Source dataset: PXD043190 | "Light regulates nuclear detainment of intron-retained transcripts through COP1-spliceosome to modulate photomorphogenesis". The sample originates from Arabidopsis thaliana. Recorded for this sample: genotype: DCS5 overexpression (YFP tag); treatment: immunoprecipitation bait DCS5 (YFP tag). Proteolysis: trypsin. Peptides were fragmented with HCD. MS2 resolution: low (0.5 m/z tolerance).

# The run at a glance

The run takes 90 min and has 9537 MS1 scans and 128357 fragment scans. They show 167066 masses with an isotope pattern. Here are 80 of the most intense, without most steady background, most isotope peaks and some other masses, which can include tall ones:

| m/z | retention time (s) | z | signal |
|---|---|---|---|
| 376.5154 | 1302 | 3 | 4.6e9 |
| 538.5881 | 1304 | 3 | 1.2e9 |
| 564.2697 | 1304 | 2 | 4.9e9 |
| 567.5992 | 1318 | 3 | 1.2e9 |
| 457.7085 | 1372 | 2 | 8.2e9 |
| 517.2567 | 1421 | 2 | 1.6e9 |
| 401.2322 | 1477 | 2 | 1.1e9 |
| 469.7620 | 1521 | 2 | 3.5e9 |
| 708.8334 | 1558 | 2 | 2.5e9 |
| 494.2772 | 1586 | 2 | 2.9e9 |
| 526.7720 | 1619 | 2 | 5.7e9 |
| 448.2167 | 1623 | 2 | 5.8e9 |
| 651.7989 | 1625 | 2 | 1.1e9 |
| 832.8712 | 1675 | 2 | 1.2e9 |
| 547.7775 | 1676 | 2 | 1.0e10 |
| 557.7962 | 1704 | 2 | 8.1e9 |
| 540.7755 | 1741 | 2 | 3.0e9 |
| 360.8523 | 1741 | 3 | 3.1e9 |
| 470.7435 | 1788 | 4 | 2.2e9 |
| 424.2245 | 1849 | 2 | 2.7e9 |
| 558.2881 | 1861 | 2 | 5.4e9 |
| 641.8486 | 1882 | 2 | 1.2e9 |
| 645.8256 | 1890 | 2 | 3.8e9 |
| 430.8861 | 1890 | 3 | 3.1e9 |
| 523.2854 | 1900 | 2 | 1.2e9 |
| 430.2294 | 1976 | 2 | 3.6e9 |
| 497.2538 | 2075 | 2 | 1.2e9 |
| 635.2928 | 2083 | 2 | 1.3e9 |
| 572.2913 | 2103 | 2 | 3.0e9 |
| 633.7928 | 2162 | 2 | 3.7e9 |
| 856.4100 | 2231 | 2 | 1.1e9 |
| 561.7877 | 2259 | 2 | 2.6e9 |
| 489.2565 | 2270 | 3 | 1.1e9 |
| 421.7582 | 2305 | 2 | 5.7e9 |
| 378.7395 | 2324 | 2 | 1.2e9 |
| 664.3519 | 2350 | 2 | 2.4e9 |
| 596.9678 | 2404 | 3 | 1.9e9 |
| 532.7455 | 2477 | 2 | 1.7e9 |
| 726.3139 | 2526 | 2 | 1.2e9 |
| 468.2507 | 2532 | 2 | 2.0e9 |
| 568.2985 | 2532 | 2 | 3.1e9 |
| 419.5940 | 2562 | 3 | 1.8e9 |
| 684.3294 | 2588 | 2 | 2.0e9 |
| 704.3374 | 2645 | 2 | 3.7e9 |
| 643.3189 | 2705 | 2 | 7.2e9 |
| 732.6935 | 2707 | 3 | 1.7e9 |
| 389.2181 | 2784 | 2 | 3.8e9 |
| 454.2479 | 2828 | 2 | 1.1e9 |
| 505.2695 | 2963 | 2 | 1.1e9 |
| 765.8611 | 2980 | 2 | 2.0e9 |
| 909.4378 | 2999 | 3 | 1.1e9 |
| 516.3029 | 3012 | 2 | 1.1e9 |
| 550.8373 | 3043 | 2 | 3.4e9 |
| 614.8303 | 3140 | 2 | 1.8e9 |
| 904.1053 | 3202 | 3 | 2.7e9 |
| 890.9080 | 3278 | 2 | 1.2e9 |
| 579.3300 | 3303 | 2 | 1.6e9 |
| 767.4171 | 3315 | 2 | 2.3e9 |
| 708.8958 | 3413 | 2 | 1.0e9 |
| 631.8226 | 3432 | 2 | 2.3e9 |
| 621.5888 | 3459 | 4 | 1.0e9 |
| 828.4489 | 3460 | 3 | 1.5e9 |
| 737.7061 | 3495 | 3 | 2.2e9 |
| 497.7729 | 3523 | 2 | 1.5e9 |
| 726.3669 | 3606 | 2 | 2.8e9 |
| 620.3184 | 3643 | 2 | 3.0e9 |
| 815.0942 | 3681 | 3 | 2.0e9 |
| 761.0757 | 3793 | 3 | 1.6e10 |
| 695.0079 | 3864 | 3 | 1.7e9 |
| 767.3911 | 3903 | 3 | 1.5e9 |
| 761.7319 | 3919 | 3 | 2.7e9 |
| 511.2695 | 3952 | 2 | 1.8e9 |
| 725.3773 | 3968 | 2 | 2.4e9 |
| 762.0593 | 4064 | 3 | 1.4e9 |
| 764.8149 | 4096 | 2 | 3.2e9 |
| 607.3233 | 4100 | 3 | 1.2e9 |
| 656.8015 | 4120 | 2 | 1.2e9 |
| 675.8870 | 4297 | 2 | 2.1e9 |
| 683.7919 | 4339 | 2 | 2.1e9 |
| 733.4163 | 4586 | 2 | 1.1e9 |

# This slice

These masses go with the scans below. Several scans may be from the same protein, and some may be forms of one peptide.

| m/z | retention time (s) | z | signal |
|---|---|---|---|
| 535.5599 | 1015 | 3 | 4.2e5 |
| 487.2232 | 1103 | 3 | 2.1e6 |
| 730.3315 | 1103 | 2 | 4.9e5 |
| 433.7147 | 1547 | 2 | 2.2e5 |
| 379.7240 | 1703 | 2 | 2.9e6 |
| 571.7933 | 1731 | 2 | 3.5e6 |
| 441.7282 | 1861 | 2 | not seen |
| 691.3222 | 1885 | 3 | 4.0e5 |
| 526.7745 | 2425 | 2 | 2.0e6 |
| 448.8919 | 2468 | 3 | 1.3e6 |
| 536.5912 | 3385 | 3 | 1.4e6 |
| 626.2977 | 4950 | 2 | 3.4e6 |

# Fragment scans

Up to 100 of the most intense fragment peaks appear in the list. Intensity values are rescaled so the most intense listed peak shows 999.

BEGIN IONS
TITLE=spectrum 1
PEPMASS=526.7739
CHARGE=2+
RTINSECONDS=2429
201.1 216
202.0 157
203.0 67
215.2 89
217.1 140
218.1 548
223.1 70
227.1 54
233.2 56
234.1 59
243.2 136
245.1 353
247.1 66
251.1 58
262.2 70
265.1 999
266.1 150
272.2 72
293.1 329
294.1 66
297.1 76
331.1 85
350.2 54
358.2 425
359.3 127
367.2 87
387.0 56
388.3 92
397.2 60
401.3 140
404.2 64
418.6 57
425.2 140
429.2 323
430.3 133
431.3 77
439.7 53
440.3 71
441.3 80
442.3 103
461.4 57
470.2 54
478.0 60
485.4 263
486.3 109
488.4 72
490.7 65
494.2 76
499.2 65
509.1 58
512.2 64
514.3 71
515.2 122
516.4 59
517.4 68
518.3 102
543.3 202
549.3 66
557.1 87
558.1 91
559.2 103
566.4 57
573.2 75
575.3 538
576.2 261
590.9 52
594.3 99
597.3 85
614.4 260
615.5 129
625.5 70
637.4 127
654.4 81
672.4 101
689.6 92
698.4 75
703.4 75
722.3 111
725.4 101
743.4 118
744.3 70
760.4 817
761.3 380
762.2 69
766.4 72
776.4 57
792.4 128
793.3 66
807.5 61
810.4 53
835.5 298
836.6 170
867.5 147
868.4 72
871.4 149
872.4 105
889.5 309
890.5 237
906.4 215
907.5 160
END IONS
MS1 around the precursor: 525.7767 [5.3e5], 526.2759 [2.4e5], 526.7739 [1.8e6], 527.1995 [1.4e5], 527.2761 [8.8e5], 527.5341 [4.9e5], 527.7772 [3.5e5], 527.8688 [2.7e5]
Match: YEGKPFLAQ (0.99)
Assigned peaks:
- 201.1: y2-NH3+
- 218.1: y2+
- 265.1: a2+
- 293.1: b2+
- 331.1: y3+
- 350.2: b3+
- 575.3: y5+
- 576.2: y5+ iso1
- 703.4: y6+
- 722.3: b6+
- 743.4: y7-NH3+
- 744.3: y7-NH3+ iso1
- 760.4: y7+
- 761.3: y7+ iso1
- 835.5: b7+
- 836.6: b7+ iso1
- 871.4: y8-H2O+
- 889.5: y8+
- 906.4: b8+
- 907.5: b8+ iso1

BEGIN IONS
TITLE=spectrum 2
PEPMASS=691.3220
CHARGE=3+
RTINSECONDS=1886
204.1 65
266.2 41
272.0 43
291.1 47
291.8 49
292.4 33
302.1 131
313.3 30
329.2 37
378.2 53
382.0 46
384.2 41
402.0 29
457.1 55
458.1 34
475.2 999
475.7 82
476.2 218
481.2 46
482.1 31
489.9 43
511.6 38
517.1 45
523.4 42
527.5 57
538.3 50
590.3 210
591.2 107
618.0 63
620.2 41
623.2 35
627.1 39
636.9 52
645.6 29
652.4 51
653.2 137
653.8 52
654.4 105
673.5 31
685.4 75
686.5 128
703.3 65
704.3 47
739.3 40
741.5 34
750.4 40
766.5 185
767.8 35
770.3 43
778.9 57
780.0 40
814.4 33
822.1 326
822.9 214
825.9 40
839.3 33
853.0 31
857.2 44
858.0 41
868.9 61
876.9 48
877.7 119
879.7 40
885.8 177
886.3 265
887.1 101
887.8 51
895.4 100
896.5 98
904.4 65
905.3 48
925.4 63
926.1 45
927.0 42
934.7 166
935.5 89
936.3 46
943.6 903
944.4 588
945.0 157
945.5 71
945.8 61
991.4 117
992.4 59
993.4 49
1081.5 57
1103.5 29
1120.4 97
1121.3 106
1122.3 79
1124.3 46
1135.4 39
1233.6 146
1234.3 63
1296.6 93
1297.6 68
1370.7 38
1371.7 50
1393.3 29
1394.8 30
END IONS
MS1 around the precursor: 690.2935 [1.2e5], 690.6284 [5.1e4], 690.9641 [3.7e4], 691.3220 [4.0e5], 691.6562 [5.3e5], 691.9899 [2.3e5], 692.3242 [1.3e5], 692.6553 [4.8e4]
Match: SVDGASGQHIESSNIDPSSGK (0.99)
Assigned peaks:
- 204.1: y2+
- 291.1: y3+
- 302.1: b3+
- 378.2: y4+
- 475.2: y5+
- 590.3: y6+
- 591.2: y6+ iso1
- 703.3: y7+
- 822.1: y16++
- 839.3: b9+
- 885.8: y18++
- 904.4: y9+
- 905.3: y9+ iso1
- 943.6: y19++
- 991.4: y10+
- 992.4: y10+ iso1
- 1081.5: b11+
- 1120.4: y11+
- 1233.6: y12+
- 1370.7: y13+

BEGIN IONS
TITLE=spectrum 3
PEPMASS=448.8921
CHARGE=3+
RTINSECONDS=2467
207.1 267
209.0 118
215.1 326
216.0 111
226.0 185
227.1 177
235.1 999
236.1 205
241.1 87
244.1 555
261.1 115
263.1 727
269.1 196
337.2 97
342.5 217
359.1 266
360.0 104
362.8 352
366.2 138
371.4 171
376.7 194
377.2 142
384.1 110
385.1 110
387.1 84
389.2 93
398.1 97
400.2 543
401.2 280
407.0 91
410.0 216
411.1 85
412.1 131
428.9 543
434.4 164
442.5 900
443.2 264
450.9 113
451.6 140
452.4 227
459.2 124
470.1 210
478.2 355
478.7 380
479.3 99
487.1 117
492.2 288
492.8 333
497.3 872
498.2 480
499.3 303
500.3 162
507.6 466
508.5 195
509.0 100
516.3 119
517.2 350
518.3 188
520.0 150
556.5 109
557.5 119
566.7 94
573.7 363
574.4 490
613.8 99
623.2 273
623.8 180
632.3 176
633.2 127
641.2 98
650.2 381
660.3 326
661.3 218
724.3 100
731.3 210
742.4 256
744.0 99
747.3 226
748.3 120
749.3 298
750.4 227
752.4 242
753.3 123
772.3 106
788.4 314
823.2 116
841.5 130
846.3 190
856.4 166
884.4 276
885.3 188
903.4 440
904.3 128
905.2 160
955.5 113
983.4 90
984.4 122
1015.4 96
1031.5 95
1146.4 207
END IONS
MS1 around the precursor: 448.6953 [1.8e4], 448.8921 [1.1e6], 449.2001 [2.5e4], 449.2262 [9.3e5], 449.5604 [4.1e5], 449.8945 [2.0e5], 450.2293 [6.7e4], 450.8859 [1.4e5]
Match: VVDQDKYPHML (0.99)
Assigned peaks:
- 263.1: y2+
- 400.2: y3+
- 452.4: y7++
- 497.3: y4+
- 516.3: y8++
- 573.7: y9++
- 660.3: y5+
- 788.4: y6+
- 903.4: y7+
- 904.3: y7+ iso1
- 1031.5: y8+

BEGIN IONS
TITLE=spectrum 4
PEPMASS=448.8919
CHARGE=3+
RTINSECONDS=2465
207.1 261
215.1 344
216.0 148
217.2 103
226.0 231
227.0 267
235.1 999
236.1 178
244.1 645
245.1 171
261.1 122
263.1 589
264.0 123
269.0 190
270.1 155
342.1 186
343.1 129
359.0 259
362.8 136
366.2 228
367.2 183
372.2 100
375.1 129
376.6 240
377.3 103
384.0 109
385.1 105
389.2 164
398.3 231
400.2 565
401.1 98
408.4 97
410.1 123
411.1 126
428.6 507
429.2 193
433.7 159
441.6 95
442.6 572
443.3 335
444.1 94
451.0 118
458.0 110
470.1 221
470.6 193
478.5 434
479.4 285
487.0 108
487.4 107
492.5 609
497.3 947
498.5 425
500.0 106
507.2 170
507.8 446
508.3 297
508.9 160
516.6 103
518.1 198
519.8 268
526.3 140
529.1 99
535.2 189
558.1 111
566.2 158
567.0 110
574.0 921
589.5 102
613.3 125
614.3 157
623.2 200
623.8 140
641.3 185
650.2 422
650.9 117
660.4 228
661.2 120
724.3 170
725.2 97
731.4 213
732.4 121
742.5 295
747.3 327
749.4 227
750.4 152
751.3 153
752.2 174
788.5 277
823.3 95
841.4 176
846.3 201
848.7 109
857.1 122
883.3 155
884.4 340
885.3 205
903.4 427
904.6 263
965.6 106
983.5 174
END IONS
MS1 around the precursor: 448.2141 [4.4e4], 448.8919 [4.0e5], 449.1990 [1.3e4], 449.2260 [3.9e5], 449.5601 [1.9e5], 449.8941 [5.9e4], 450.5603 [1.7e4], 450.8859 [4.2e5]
Same precursor as scan 3 and at about the same time. The peaks in common include that scan's y2+, y3+, y4+, y5+, y6+, y7+ and y9++.
Match: VVDQDKYPHML (0.99)
Assigned peaks:
- 263.1: y2+
- 400.2: y3+
- 401.1: y3+ iso1
- 497.3: y4+
- 574.0: y9++
- 660.4: y5+
- 661.2: y5+ iso1
- 788.5: y6+
- 903.4: y7+
- 904.6: y7+ iso1

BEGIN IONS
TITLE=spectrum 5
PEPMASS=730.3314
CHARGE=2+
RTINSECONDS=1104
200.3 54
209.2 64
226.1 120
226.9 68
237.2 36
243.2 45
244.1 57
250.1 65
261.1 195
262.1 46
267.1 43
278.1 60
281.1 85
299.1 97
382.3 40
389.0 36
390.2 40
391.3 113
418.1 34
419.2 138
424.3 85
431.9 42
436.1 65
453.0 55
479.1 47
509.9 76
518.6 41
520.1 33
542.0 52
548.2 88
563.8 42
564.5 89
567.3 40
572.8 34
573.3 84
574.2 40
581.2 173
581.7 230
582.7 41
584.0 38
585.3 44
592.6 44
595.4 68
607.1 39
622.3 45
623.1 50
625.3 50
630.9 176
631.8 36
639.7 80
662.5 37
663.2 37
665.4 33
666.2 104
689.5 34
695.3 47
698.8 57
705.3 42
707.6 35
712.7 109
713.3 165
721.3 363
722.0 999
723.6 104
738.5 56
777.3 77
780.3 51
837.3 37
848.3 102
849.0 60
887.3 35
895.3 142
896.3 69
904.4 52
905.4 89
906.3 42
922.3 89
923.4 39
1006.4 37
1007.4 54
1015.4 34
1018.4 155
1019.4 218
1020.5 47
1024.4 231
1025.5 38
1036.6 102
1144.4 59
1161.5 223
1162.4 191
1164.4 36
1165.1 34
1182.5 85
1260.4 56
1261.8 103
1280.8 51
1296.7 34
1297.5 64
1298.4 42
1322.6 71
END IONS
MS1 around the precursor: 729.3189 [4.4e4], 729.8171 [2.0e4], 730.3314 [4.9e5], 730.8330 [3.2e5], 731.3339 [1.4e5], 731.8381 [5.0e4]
Match: QAVHEDNAGNYNK (0.99)
Assigned peaks:
- 244.1: y2-NH3+
- 261.1: y2+
- 281.1: b3-H2O+
- 299.1: b3+
- 418.1: b4-H2O+
- 419.2: b4-NH3+
- 424.3: y3+
- 548.2: b5-NH3+
- 581.7: y10++
- 595.4: y5+
- 630.9: y11++
- 663.2: b6-NH3+
- 666.2: y6+ or y12++
- 721.3: precursor-H2O++
- 777.3: b7-NH3+
- 780.3: y7+
- 848.3: b8-NH3+
- 895.3: y8+
- 896.3: y8+ iso1
- 904.4: b9-H2O+
- 922.3: b9+
- 923.4: b9+ iso1
- 1006.4: y9-H2O+
- 1007.4: y9-NH3+
- 1018.4: b10-H2O+
- 1019.4: b10-NH3+
- 1020.5: b10-NH3+ iso1
- 1024.4: y9+
- 1025.5: y9+ iso1
- 1144.4: y10-NH3+
- 1161.5: y10+
- 1162.4: y10+ iso1
- 1182.5: b11-NH3+
- 1260.4: y11+

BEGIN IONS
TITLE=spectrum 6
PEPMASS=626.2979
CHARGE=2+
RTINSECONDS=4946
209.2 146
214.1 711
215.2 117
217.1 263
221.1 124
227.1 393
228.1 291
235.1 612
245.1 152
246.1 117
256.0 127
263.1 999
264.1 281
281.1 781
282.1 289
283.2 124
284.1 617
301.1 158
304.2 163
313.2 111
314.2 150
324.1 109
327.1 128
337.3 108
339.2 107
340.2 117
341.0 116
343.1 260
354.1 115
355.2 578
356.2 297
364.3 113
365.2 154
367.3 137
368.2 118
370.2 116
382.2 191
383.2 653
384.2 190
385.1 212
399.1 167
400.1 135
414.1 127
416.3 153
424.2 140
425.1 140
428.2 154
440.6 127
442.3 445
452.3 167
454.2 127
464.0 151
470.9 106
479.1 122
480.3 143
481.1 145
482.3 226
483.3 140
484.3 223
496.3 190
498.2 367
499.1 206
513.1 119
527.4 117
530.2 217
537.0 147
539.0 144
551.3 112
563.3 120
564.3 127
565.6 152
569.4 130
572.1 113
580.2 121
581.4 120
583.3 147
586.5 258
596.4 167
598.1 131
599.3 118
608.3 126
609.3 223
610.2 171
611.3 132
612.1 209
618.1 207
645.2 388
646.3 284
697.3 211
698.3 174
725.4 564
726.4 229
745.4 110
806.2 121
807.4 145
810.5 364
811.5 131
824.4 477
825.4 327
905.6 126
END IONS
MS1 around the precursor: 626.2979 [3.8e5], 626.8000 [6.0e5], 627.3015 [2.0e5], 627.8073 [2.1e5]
Match: VNLDPEGVFDF (0.99)
Assigned peaks:
- 214.1: b2+
- 281.1: y2+
- 424.2: b4-H2O+
- 428.2: y3+
- 442.3: b4+
- 725.4: b7+
- 726.4: b7+ iso1
- 807.4: b8-NH3+
- 810.5: y7+
- 811.5: y7+ iso1
- 824.4: b8+
- 825.4: b8+ iso1

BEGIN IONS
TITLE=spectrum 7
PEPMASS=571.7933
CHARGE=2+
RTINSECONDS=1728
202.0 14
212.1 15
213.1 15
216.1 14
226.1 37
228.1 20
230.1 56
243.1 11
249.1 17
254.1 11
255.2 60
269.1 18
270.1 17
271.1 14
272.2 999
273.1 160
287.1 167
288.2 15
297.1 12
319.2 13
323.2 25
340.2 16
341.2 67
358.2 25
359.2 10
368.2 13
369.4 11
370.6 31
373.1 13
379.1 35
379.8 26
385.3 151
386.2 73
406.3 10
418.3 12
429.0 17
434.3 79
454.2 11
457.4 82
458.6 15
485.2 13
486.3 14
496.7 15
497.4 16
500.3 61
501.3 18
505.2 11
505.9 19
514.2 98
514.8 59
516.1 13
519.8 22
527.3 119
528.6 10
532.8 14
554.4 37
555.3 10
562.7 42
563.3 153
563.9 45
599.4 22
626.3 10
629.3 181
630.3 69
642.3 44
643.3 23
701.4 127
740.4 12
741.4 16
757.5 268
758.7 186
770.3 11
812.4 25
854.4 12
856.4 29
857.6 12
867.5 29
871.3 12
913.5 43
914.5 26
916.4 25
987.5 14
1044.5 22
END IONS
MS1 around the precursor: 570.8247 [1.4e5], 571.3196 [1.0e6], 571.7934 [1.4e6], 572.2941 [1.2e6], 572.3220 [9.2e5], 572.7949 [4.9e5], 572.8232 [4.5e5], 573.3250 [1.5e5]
Match: DNGVKEDIPR (0.98)
Assigned peaks:
- 230.1: b2+
- 255.2: y2-NH3+
- 272.2: y2+
- 287.1: b3+
- 358.2: a4+
- 385.3: y3+
- 386.2: b4+
- 457.4: y8++
- 500.3: y4+
- 501.3: y4+ iso1
- 514.2: b5+
- 629.3: y5+
- 630.3: y5+ iso1
- 643.3: b6+
- 757.5: y6+
- 856.4: y7+
- 857.6: y7+ iso1
- 913.5: y8+
- 914.5: y8+ iso1

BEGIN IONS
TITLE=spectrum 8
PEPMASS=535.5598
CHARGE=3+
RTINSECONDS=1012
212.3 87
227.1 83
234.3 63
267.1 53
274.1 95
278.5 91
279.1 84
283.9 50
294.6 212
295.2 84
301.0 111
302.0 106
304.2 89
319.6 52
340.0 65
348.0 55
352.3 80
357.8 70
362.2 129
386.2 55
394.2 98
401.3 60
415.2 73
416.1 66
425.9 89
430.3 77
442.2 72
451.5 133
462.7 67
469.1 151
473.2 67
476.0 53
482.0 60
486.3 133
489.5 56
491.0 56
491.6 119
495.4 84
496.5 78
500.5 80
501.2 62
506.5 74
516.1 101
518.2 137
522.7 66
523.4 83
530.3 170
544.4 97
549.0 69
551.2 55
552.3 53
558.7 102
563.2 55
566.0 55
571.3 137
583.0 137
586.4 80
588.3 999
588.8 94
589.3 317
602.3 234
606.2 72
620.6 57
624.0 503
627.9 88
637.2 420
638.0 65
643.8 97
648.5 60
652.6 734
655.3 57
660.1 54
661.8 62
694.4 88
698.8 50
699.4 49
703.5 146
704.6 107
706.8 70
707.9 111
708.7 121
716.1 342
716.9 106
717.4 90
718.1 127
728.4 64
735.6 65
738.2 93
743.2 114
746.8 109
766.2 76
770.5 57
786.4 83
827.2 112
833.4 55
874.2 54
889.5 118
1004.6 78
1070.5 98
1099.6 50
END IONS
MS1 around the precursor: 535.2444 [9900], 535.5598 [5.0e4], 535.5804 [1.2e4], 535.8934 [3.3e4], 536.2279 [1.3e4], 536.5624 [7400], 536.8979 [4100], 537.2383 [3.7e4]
Match: DGEGGGKDGEDPEQSK (0.99)
Assigned peaks:
- 234.3: y2+
- 274.1: a3+
- 352.3: y6++
- 362.2: y3+
- 571.3: y5-NH3+
- 588.3: y5+
- 624.0: y12++
- 652.6: y13++
- 703.5: y6+
- 889.5: y8+
- 1004.6: y9+

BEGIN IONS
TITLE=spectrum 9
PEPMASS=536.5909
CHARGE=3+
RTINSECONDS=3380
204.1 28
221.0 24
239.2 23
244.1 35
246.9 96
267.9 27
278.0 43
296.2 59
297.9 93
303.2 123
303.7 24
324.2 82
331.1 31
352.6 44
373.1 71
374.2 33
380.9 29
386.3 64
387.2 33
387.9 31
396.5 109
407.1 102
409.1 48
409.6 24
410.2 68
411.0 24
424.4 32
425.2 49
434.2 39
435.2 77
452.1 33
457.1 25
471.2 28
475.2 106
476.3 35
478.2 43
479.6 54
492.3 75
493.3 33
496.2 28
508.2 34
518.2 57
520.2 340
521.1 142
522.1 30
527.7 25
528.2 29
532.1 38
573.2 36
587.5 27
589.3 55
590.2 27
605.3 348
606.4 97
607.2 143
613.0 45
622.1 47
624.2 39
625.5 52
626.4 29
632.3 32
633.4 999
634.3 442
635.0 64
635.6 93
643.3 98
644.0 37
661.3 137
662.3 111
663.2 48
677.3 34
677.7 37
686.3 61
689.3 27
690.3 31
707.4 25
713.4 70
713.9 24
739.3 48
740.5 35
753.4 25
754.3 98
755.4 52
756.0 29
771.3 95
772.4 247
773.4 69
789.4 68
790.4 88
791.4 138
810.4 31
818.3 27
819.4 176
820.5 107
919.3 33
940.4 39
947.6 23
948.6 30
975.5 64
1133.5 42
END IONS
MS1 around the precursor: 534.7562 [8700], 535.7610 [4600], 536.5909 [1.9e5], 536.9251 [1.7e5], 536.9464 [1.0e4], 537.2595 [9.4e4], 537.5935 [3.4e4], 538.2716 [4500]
Match: SREFLWQEGHTAF (0.99)
Assigned peaks:
- 244.1: b2+
- 331.1: y6++
- 373.1: b3+
- 410.2: b6++
- 475.2: y4+
- 476.3: y4+ iso1
- 520.2: b4+
- 521.1: b4+ iso1
- 605.3: a5+
- 633.4: b5+
- 634.3: b5+ iso1
- 635.6: b10++
- 643.3: y6-H2O+
- 661.3: y6+
- 686.3: b11++
- 771.3: y7-H2O+
- 772.4: y7-NH3+
- 773.4: y7-NH3+ iso1
- 789.4: y7+
- 819.4: b6+
- 820.5: b6+ iso1
- 975.5: y8+
- 1133.5: b9+

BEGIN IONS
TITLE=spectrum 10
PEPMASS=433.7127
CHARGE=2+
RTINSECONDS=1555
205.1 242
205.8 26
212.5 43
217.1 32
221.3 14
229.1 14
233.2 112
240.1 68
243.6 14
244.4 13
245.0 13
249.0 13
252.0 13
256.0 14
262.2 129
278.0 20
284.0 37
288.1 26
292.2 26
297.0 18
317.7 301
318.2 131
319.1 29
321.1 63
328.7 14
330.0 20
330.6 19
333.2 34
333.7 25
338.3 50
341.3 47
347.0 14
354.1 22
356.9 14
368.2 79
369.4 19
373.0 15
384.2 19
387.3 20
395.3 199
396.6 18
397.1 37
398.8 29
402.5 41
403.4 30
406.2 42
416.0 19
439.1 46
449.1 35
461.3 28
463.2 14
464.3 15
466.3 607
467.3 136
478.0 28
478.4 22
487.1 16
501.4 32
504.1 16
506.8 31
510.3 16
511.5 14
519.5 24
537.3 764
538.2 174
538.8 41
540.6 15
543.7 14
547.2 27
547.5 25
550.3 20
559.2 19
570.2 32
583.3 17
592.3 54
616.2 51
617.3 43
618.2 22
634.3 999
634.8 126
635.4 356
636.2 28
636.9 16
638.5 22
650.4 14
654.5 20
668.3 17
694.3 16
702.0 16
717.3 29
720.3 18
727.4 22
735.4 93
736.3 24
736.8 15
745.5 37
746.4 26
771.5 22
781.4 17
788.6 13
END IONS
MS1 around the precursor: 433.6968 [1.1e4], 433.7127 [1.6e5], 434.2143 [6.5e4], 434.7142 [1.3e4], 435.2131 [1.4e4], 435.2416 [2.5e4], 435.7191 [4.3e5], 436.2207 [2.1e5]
Match: MTPAAGYR (0.99)
Assigned peaks:
- 205.1: a2+
- 233.2: b2+
- 317.7: y6++
- 338.3: y2+
- 395.3: y3+
- 466.3: y4+
- 467.3: y4+ iso1
- 537.3: y5+
- 538.2: y5+ iso1
- 634.3: y6+
- 735.4: y7+
- 736.3: y7+ iso1

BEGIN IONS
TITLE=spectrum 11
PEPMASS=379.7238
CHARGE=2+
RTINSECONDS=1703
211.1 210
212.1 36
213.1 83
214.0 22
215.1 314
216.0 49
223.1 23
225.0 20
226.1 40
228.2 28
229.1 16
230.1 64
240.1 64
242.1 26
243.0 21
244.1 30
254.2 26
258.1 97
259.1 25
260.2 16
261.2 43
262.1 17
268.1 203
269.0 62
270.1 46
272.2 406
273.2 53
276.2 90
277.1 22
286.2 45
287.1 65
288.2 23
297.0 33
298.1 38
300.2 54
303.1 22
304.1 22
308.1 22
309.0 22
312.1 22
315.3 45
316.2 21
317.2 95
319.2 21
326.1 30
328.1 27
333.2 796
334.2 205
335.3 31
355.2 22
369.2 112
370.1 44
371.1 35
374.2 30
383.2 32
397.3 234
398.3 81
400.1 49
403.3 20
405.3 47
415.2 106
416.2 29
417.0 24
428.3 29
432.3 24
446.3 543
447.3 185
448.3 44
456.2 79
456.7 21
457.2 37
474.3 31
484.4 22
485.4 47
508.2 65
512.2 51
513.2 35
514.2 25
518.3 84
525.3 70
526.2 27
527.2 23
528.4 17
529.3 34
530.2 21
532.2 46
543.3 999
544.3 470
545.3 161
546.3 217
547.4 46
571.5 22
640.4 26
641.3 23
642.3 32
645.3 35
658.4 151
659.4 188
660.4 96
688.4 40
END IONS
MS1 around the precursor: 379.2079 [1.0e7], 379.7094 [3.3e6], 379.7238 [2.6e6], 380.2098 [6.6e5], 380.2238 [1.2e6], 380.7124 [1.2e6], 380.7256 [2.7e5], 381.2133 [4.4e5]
Match: ITGPSGKV (0.85)
Assigned peaks:
- 215.1: b2+
- 272.2: b3+
- 303.1: y3+
- 369.2: b4+
- 456.2: b5+
- 544.3: y6+
- 545.3: y6+ iso1

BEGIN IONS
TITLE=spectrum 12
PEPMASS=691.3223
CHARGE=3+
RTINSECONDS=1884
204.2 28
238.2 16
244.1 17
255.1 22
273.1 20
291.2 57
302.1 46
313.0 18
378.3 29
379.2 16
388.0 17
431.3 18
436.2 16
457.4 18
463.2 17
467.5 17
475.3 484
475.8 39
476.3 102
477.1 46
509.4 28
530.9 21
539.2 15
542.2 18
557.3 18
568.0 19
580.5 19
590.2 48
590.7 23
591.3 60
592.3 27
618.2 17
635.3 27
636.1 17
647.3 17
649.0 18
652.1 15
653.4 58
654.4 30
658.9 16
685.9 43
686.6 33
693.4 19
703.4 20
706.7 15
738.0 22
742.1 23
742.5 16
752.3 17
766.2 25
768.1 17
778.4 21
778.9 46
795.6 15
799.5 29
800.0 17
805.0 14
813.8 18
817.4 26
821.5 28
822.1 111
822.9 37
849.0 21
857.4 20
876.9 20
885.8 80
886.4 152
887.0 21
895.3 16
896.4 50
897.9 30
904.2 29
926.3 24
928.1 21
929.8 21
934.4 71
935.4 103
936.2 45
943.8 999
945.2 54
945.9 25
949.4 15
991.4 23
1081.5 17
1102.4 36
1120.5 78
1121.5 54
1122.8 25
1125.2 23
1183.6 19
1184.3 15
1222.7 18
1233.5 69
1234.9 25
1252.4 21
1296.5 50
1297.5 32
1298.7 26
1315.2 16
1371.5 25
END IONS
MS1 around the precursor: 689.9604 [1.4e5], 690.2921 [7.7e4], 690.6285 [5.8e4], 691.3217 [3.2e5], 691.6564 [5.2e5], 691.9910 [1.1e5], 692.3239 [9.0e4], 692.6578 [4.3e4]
The same precursor as scan 2 and at about the same time. Recurring here: scan 2's y5+, y6+, y10+, y11+, y12+, y16++, y18++ and y19++.
Match: SVDGASGQHIESSNIDPSSGK (0.99)
Assigned peaks:
- 204.2: y2+
- 291.2: y3+
- 302.1: b3+
- 378.3: y4+
- 475.3: y5+
- 590.2: y6+
- 778.4: y15++
- 817.4: y8+
- 822.1: y16++
- 885.8: y18++
- 935.4: b19++ or b10-NH3+
- 943.8: y19++
- 991.4: y10+
- 1081.5: b11+
- 1120.5: y11+
- 1121.5: y11+ iso1
- 1233.5: y12+

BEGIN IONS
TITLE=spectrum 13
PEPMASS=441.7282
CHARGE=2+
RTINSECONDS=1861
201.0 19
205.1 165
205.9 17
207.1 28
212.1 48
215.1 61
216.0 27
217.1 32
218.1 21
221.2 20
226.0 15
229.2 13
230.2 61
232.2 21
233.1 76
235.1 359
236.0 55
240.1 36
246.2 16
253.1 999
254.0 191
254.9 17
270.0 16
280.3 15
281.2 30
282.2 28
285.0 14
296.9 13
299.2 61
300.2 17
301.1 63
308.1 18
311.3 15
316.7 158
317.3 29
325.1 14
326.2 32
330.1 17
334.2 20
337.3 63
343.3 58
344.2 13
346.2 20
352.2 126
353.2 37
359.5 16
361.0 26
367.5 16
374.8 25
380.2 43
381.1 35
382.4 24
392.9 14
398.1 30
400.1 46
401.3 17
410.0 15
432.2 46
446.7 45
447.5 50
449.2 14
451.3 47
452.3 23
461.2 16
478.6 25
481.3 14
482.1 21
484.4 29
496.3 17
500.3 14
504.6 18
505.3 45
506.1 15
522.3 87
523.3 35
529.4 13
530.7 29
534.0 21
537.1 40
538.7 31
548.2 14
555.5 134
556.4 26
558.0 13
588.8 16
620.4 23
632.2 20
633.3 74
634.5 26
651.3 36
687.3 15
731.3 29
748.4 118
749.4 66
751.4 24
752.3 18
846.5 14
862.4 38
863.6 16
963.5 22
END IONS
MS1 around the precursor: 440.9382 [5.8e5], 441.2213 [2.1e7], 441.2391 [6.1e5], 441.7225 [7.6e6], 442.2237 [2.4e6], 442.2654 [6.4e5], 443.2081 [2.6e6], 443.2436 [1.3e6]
Match: MTQAVVPH (0.99)
Assigned peaks:
- 205.1: a2+
- 215.1: b2-H2O+
- 233.1: b2+
- 235.1: y2-H2O+
- 253.1: y2+
- 334.2: y3-H2O+
- 352.2: y3+
- 353.2: y3+ iso1
- 432.2: b4+
- 451.3: y4+
- 522.3: y5+
- 523.3: y5+ iso1
- 633.3: y6-NH3+
- 751.4: y7+

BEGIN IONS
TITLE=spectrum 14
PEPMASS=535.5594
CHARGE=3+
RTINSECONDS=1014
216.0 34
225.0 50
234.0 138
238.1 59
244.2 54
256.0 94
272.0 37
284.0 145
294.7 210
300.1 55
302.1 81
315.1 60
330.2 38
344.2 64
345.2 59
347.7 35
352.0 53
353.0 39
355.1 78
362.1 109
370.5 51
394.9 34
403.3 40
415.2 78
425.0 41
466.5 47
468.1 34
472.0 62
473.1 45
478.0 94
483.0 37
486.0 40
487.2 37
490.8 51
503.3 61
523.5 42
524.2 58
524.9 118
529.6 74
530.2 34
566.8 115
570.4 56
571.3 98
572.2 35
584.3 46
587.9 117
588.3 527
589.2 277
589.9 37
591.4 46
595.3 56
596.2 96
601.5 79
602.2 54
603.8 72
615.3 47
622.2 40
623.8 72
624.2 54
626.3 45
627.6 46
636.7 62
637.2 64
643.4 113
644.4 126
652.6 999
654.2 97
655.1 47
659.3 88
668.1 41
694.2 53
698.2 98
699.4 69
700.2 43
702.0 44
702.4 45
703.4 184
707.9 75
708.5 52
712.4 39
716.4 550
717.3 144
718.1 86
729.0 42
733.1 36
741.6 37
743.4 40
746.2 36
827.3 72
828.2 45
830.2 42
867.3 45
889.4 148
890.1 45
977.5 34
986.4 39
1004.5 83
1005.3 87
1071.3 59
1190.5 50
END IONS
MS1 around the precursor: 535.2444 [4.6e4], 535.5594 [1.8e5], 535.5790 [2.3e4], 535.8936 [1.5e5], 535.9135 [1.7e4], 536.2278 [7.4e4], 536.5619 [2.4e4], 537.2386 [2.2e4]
Same precursor as scan 8 and at about the same time. The peaks in common include that scan's y2+, y3+, y5+, y6+, y8+, y9+ and y13++.
Match: DGEGGGKDGEDPEQSK (0.99)
Assigned peaks:
- 234.0: y2+
- 284.0: b3-H2O+
- 294.7: y5++
- 302.1: b3+
- 362.1: y3+
- 566.8: y10++
- 571.3: y5-NH3+
- 572.2: y5-NH3+ iso1
- 588.3: y5+
- 643.4: y13-H2O++
- 652.6: y13++
- 703.4: y6+
- 716.4: b8+
- 717.3: b8+ iso1
- 889.4: y8+
- 1004.5: y9+

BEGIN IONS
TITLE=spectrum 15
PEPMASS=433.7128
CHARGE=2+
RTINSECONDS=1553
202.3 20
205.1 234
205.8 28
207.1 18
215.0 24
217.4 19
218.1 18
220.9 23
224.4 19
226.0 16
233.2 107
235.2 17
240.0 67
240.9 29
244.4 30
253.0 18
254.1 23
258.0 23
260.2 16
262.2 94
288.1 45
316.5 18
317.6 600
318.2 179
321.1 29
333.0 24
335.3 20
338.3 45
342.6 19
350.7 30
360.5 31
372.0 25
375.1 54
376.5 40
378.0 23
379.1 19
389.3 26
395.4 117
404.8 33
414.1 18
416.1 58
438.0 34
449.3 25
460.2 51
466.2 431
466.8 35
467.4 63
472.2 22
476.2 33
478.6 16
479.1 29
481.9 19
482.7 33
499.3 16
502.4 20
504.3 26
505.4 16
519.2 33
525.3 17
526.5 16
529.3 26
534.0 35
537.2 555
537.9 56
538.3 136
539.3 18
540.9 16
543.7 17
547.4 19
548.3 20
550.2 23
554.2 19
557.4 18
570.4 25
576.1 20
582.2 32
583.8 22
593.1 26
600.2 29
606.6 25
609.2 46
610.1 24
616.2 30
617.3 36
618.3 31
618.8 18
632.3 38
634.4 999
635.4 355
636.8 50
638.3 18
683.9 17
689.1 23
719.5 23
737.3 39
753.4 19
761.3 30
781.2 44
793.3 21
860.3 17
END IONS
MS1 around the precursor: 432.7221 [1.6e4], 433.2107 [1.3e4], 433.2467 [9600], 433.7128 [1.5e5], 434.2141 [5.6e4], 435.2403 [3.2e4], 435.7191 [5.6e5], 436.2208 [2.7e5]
The same precursor as scan 10 and at about the same time. Recurring here: scan 10's b2+, y2+, y3+, y4+, y5+, y6+ and y6++.
Match: MTPAAGYR (0.99)
Assigned peaks:
- 205.1: a2+
- 233.2: b2+
- 317.6: y6++
- 338.3: y2+
- 395.4: y3+
- 466.2: y4+
- 472.2: b5+
- 529.3: b6+
- 537.2: y5+
- 617.3: y6-NH3+
- 634.4: y6+
- 635.4: y6+ iso1

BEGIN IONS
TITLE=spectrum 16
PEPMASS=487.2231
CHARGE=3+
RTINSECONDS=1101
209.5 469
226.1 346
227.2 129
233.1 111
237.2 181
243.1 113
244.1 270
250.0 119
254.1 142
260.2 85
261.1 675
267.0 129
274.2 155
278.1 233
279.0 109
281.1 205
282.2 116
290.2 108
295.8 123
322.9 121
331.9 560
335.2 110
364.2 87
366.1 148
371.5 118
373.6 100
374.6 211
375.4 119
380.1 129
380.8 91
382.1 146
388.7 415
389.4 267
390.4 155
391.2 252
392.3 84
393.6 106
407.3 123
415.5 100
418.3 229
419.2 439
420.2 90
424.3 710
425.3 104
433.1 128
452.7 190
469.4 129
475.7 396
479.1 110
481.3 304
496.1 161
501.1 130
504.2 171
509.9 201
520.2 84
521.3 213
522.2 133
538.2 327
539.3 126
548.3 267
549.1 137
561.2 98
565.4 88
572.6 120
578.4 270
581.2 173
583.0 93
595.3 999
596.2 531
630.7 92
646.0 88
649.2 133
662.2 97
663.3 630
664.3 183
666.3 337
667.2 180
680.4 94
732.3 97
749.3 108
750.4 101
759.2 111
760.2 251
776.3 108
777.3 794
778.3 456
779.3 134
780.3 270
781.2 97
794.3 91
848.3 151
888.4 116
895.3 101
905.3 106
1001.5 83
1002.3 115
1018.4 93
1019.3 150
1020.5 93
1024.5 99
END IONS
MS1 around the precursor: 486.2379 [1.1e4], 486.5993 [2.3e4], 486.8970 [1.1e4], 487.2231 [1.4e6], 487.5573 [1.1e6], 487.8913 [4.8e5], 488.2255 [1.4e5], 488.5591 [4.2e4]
Same neutral mass as scan 5, at another charge and at about the same time. Recurring here: that scan's y2+, y5+, y7+, y8+, y9+, y10++ and y11++.
Match: QAVHEDNAGNYNK (0.99)
Assigned peaks:
- 243.1: y2-H2O+
- 261.1: y2+
- 281.1: b3-H2O+
- 388.7: b7-H2O++
- 424.3: y3+ or b8-H2O++
- 433.1: b8++
- 481.3: precursor-H2O+++
- 520.2: y4-H2O+
- 538.2: y4+
- 539.3: y4+ iso1
- 581.2: y10++
- 595.3: y5+
- 630.7: y11++
- 666.3: y6+ or y12++
- 780.3: y7+
- 781.2: y7+ iso1
- 794.3: b7+
- 895.3: y8+
- 1024.5: y9+

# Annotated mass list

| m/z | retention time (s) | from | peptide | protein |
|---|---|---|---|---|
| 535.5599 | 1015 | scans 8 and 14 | DGEGGGKDGEDPEQSK | SKD1 |
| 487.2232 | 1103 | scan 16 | QAVHEDNAGNYNK | SKD1 |
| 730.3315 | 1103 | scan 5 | QAVHEDNAGNYNK | SKD1 |
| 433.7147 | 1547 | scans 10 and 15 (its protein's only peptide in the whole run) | MTPAAGYR | 2ODDC23.1 (rests on one peptide) |
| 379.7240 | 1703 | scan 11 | ITGPSGKV | RFNR2 (or a close relative) |
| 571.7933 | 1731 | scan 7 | DNGVKEDIPR | At3g62120 |
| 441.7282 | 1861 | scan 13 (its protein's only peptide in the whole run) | MTQAVVPH | hypothetical protein (A0A7G2F6F4) (rests on one peptide) |
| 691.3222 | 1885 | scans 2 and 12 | SVDGASGQHIESSNIDPSSGK | UVR8 |
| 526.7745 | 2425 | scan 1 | YEGKPFLAQ | XYL1 (or a close relative) |
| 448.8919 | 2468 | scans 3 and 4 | VVDQDKYPHML | LSM2 |
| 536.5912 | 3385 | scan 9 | SREFLWQEGHTAF | At3g62120 |
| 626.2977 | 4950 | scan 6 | VNLDPEGVFDF | P23-1 |

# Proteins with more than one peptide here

- Scans 5, 8, 14 and 16: 2 peptides of Protein SUPPRESSOR OF K(+) TRANSPORT GROWTH DEFECT 1 (SKD1, Q9ZNT0). These scans cover residues 15-27 and 98-113 of its 435 residues.
- Scans 7 and 9: 2 peptides of Proline--tRNA ligase, cytoplasmic (At3g62120, Q9M1R2). These scans cover residues 197-209 and 412-421 of its 530 residues.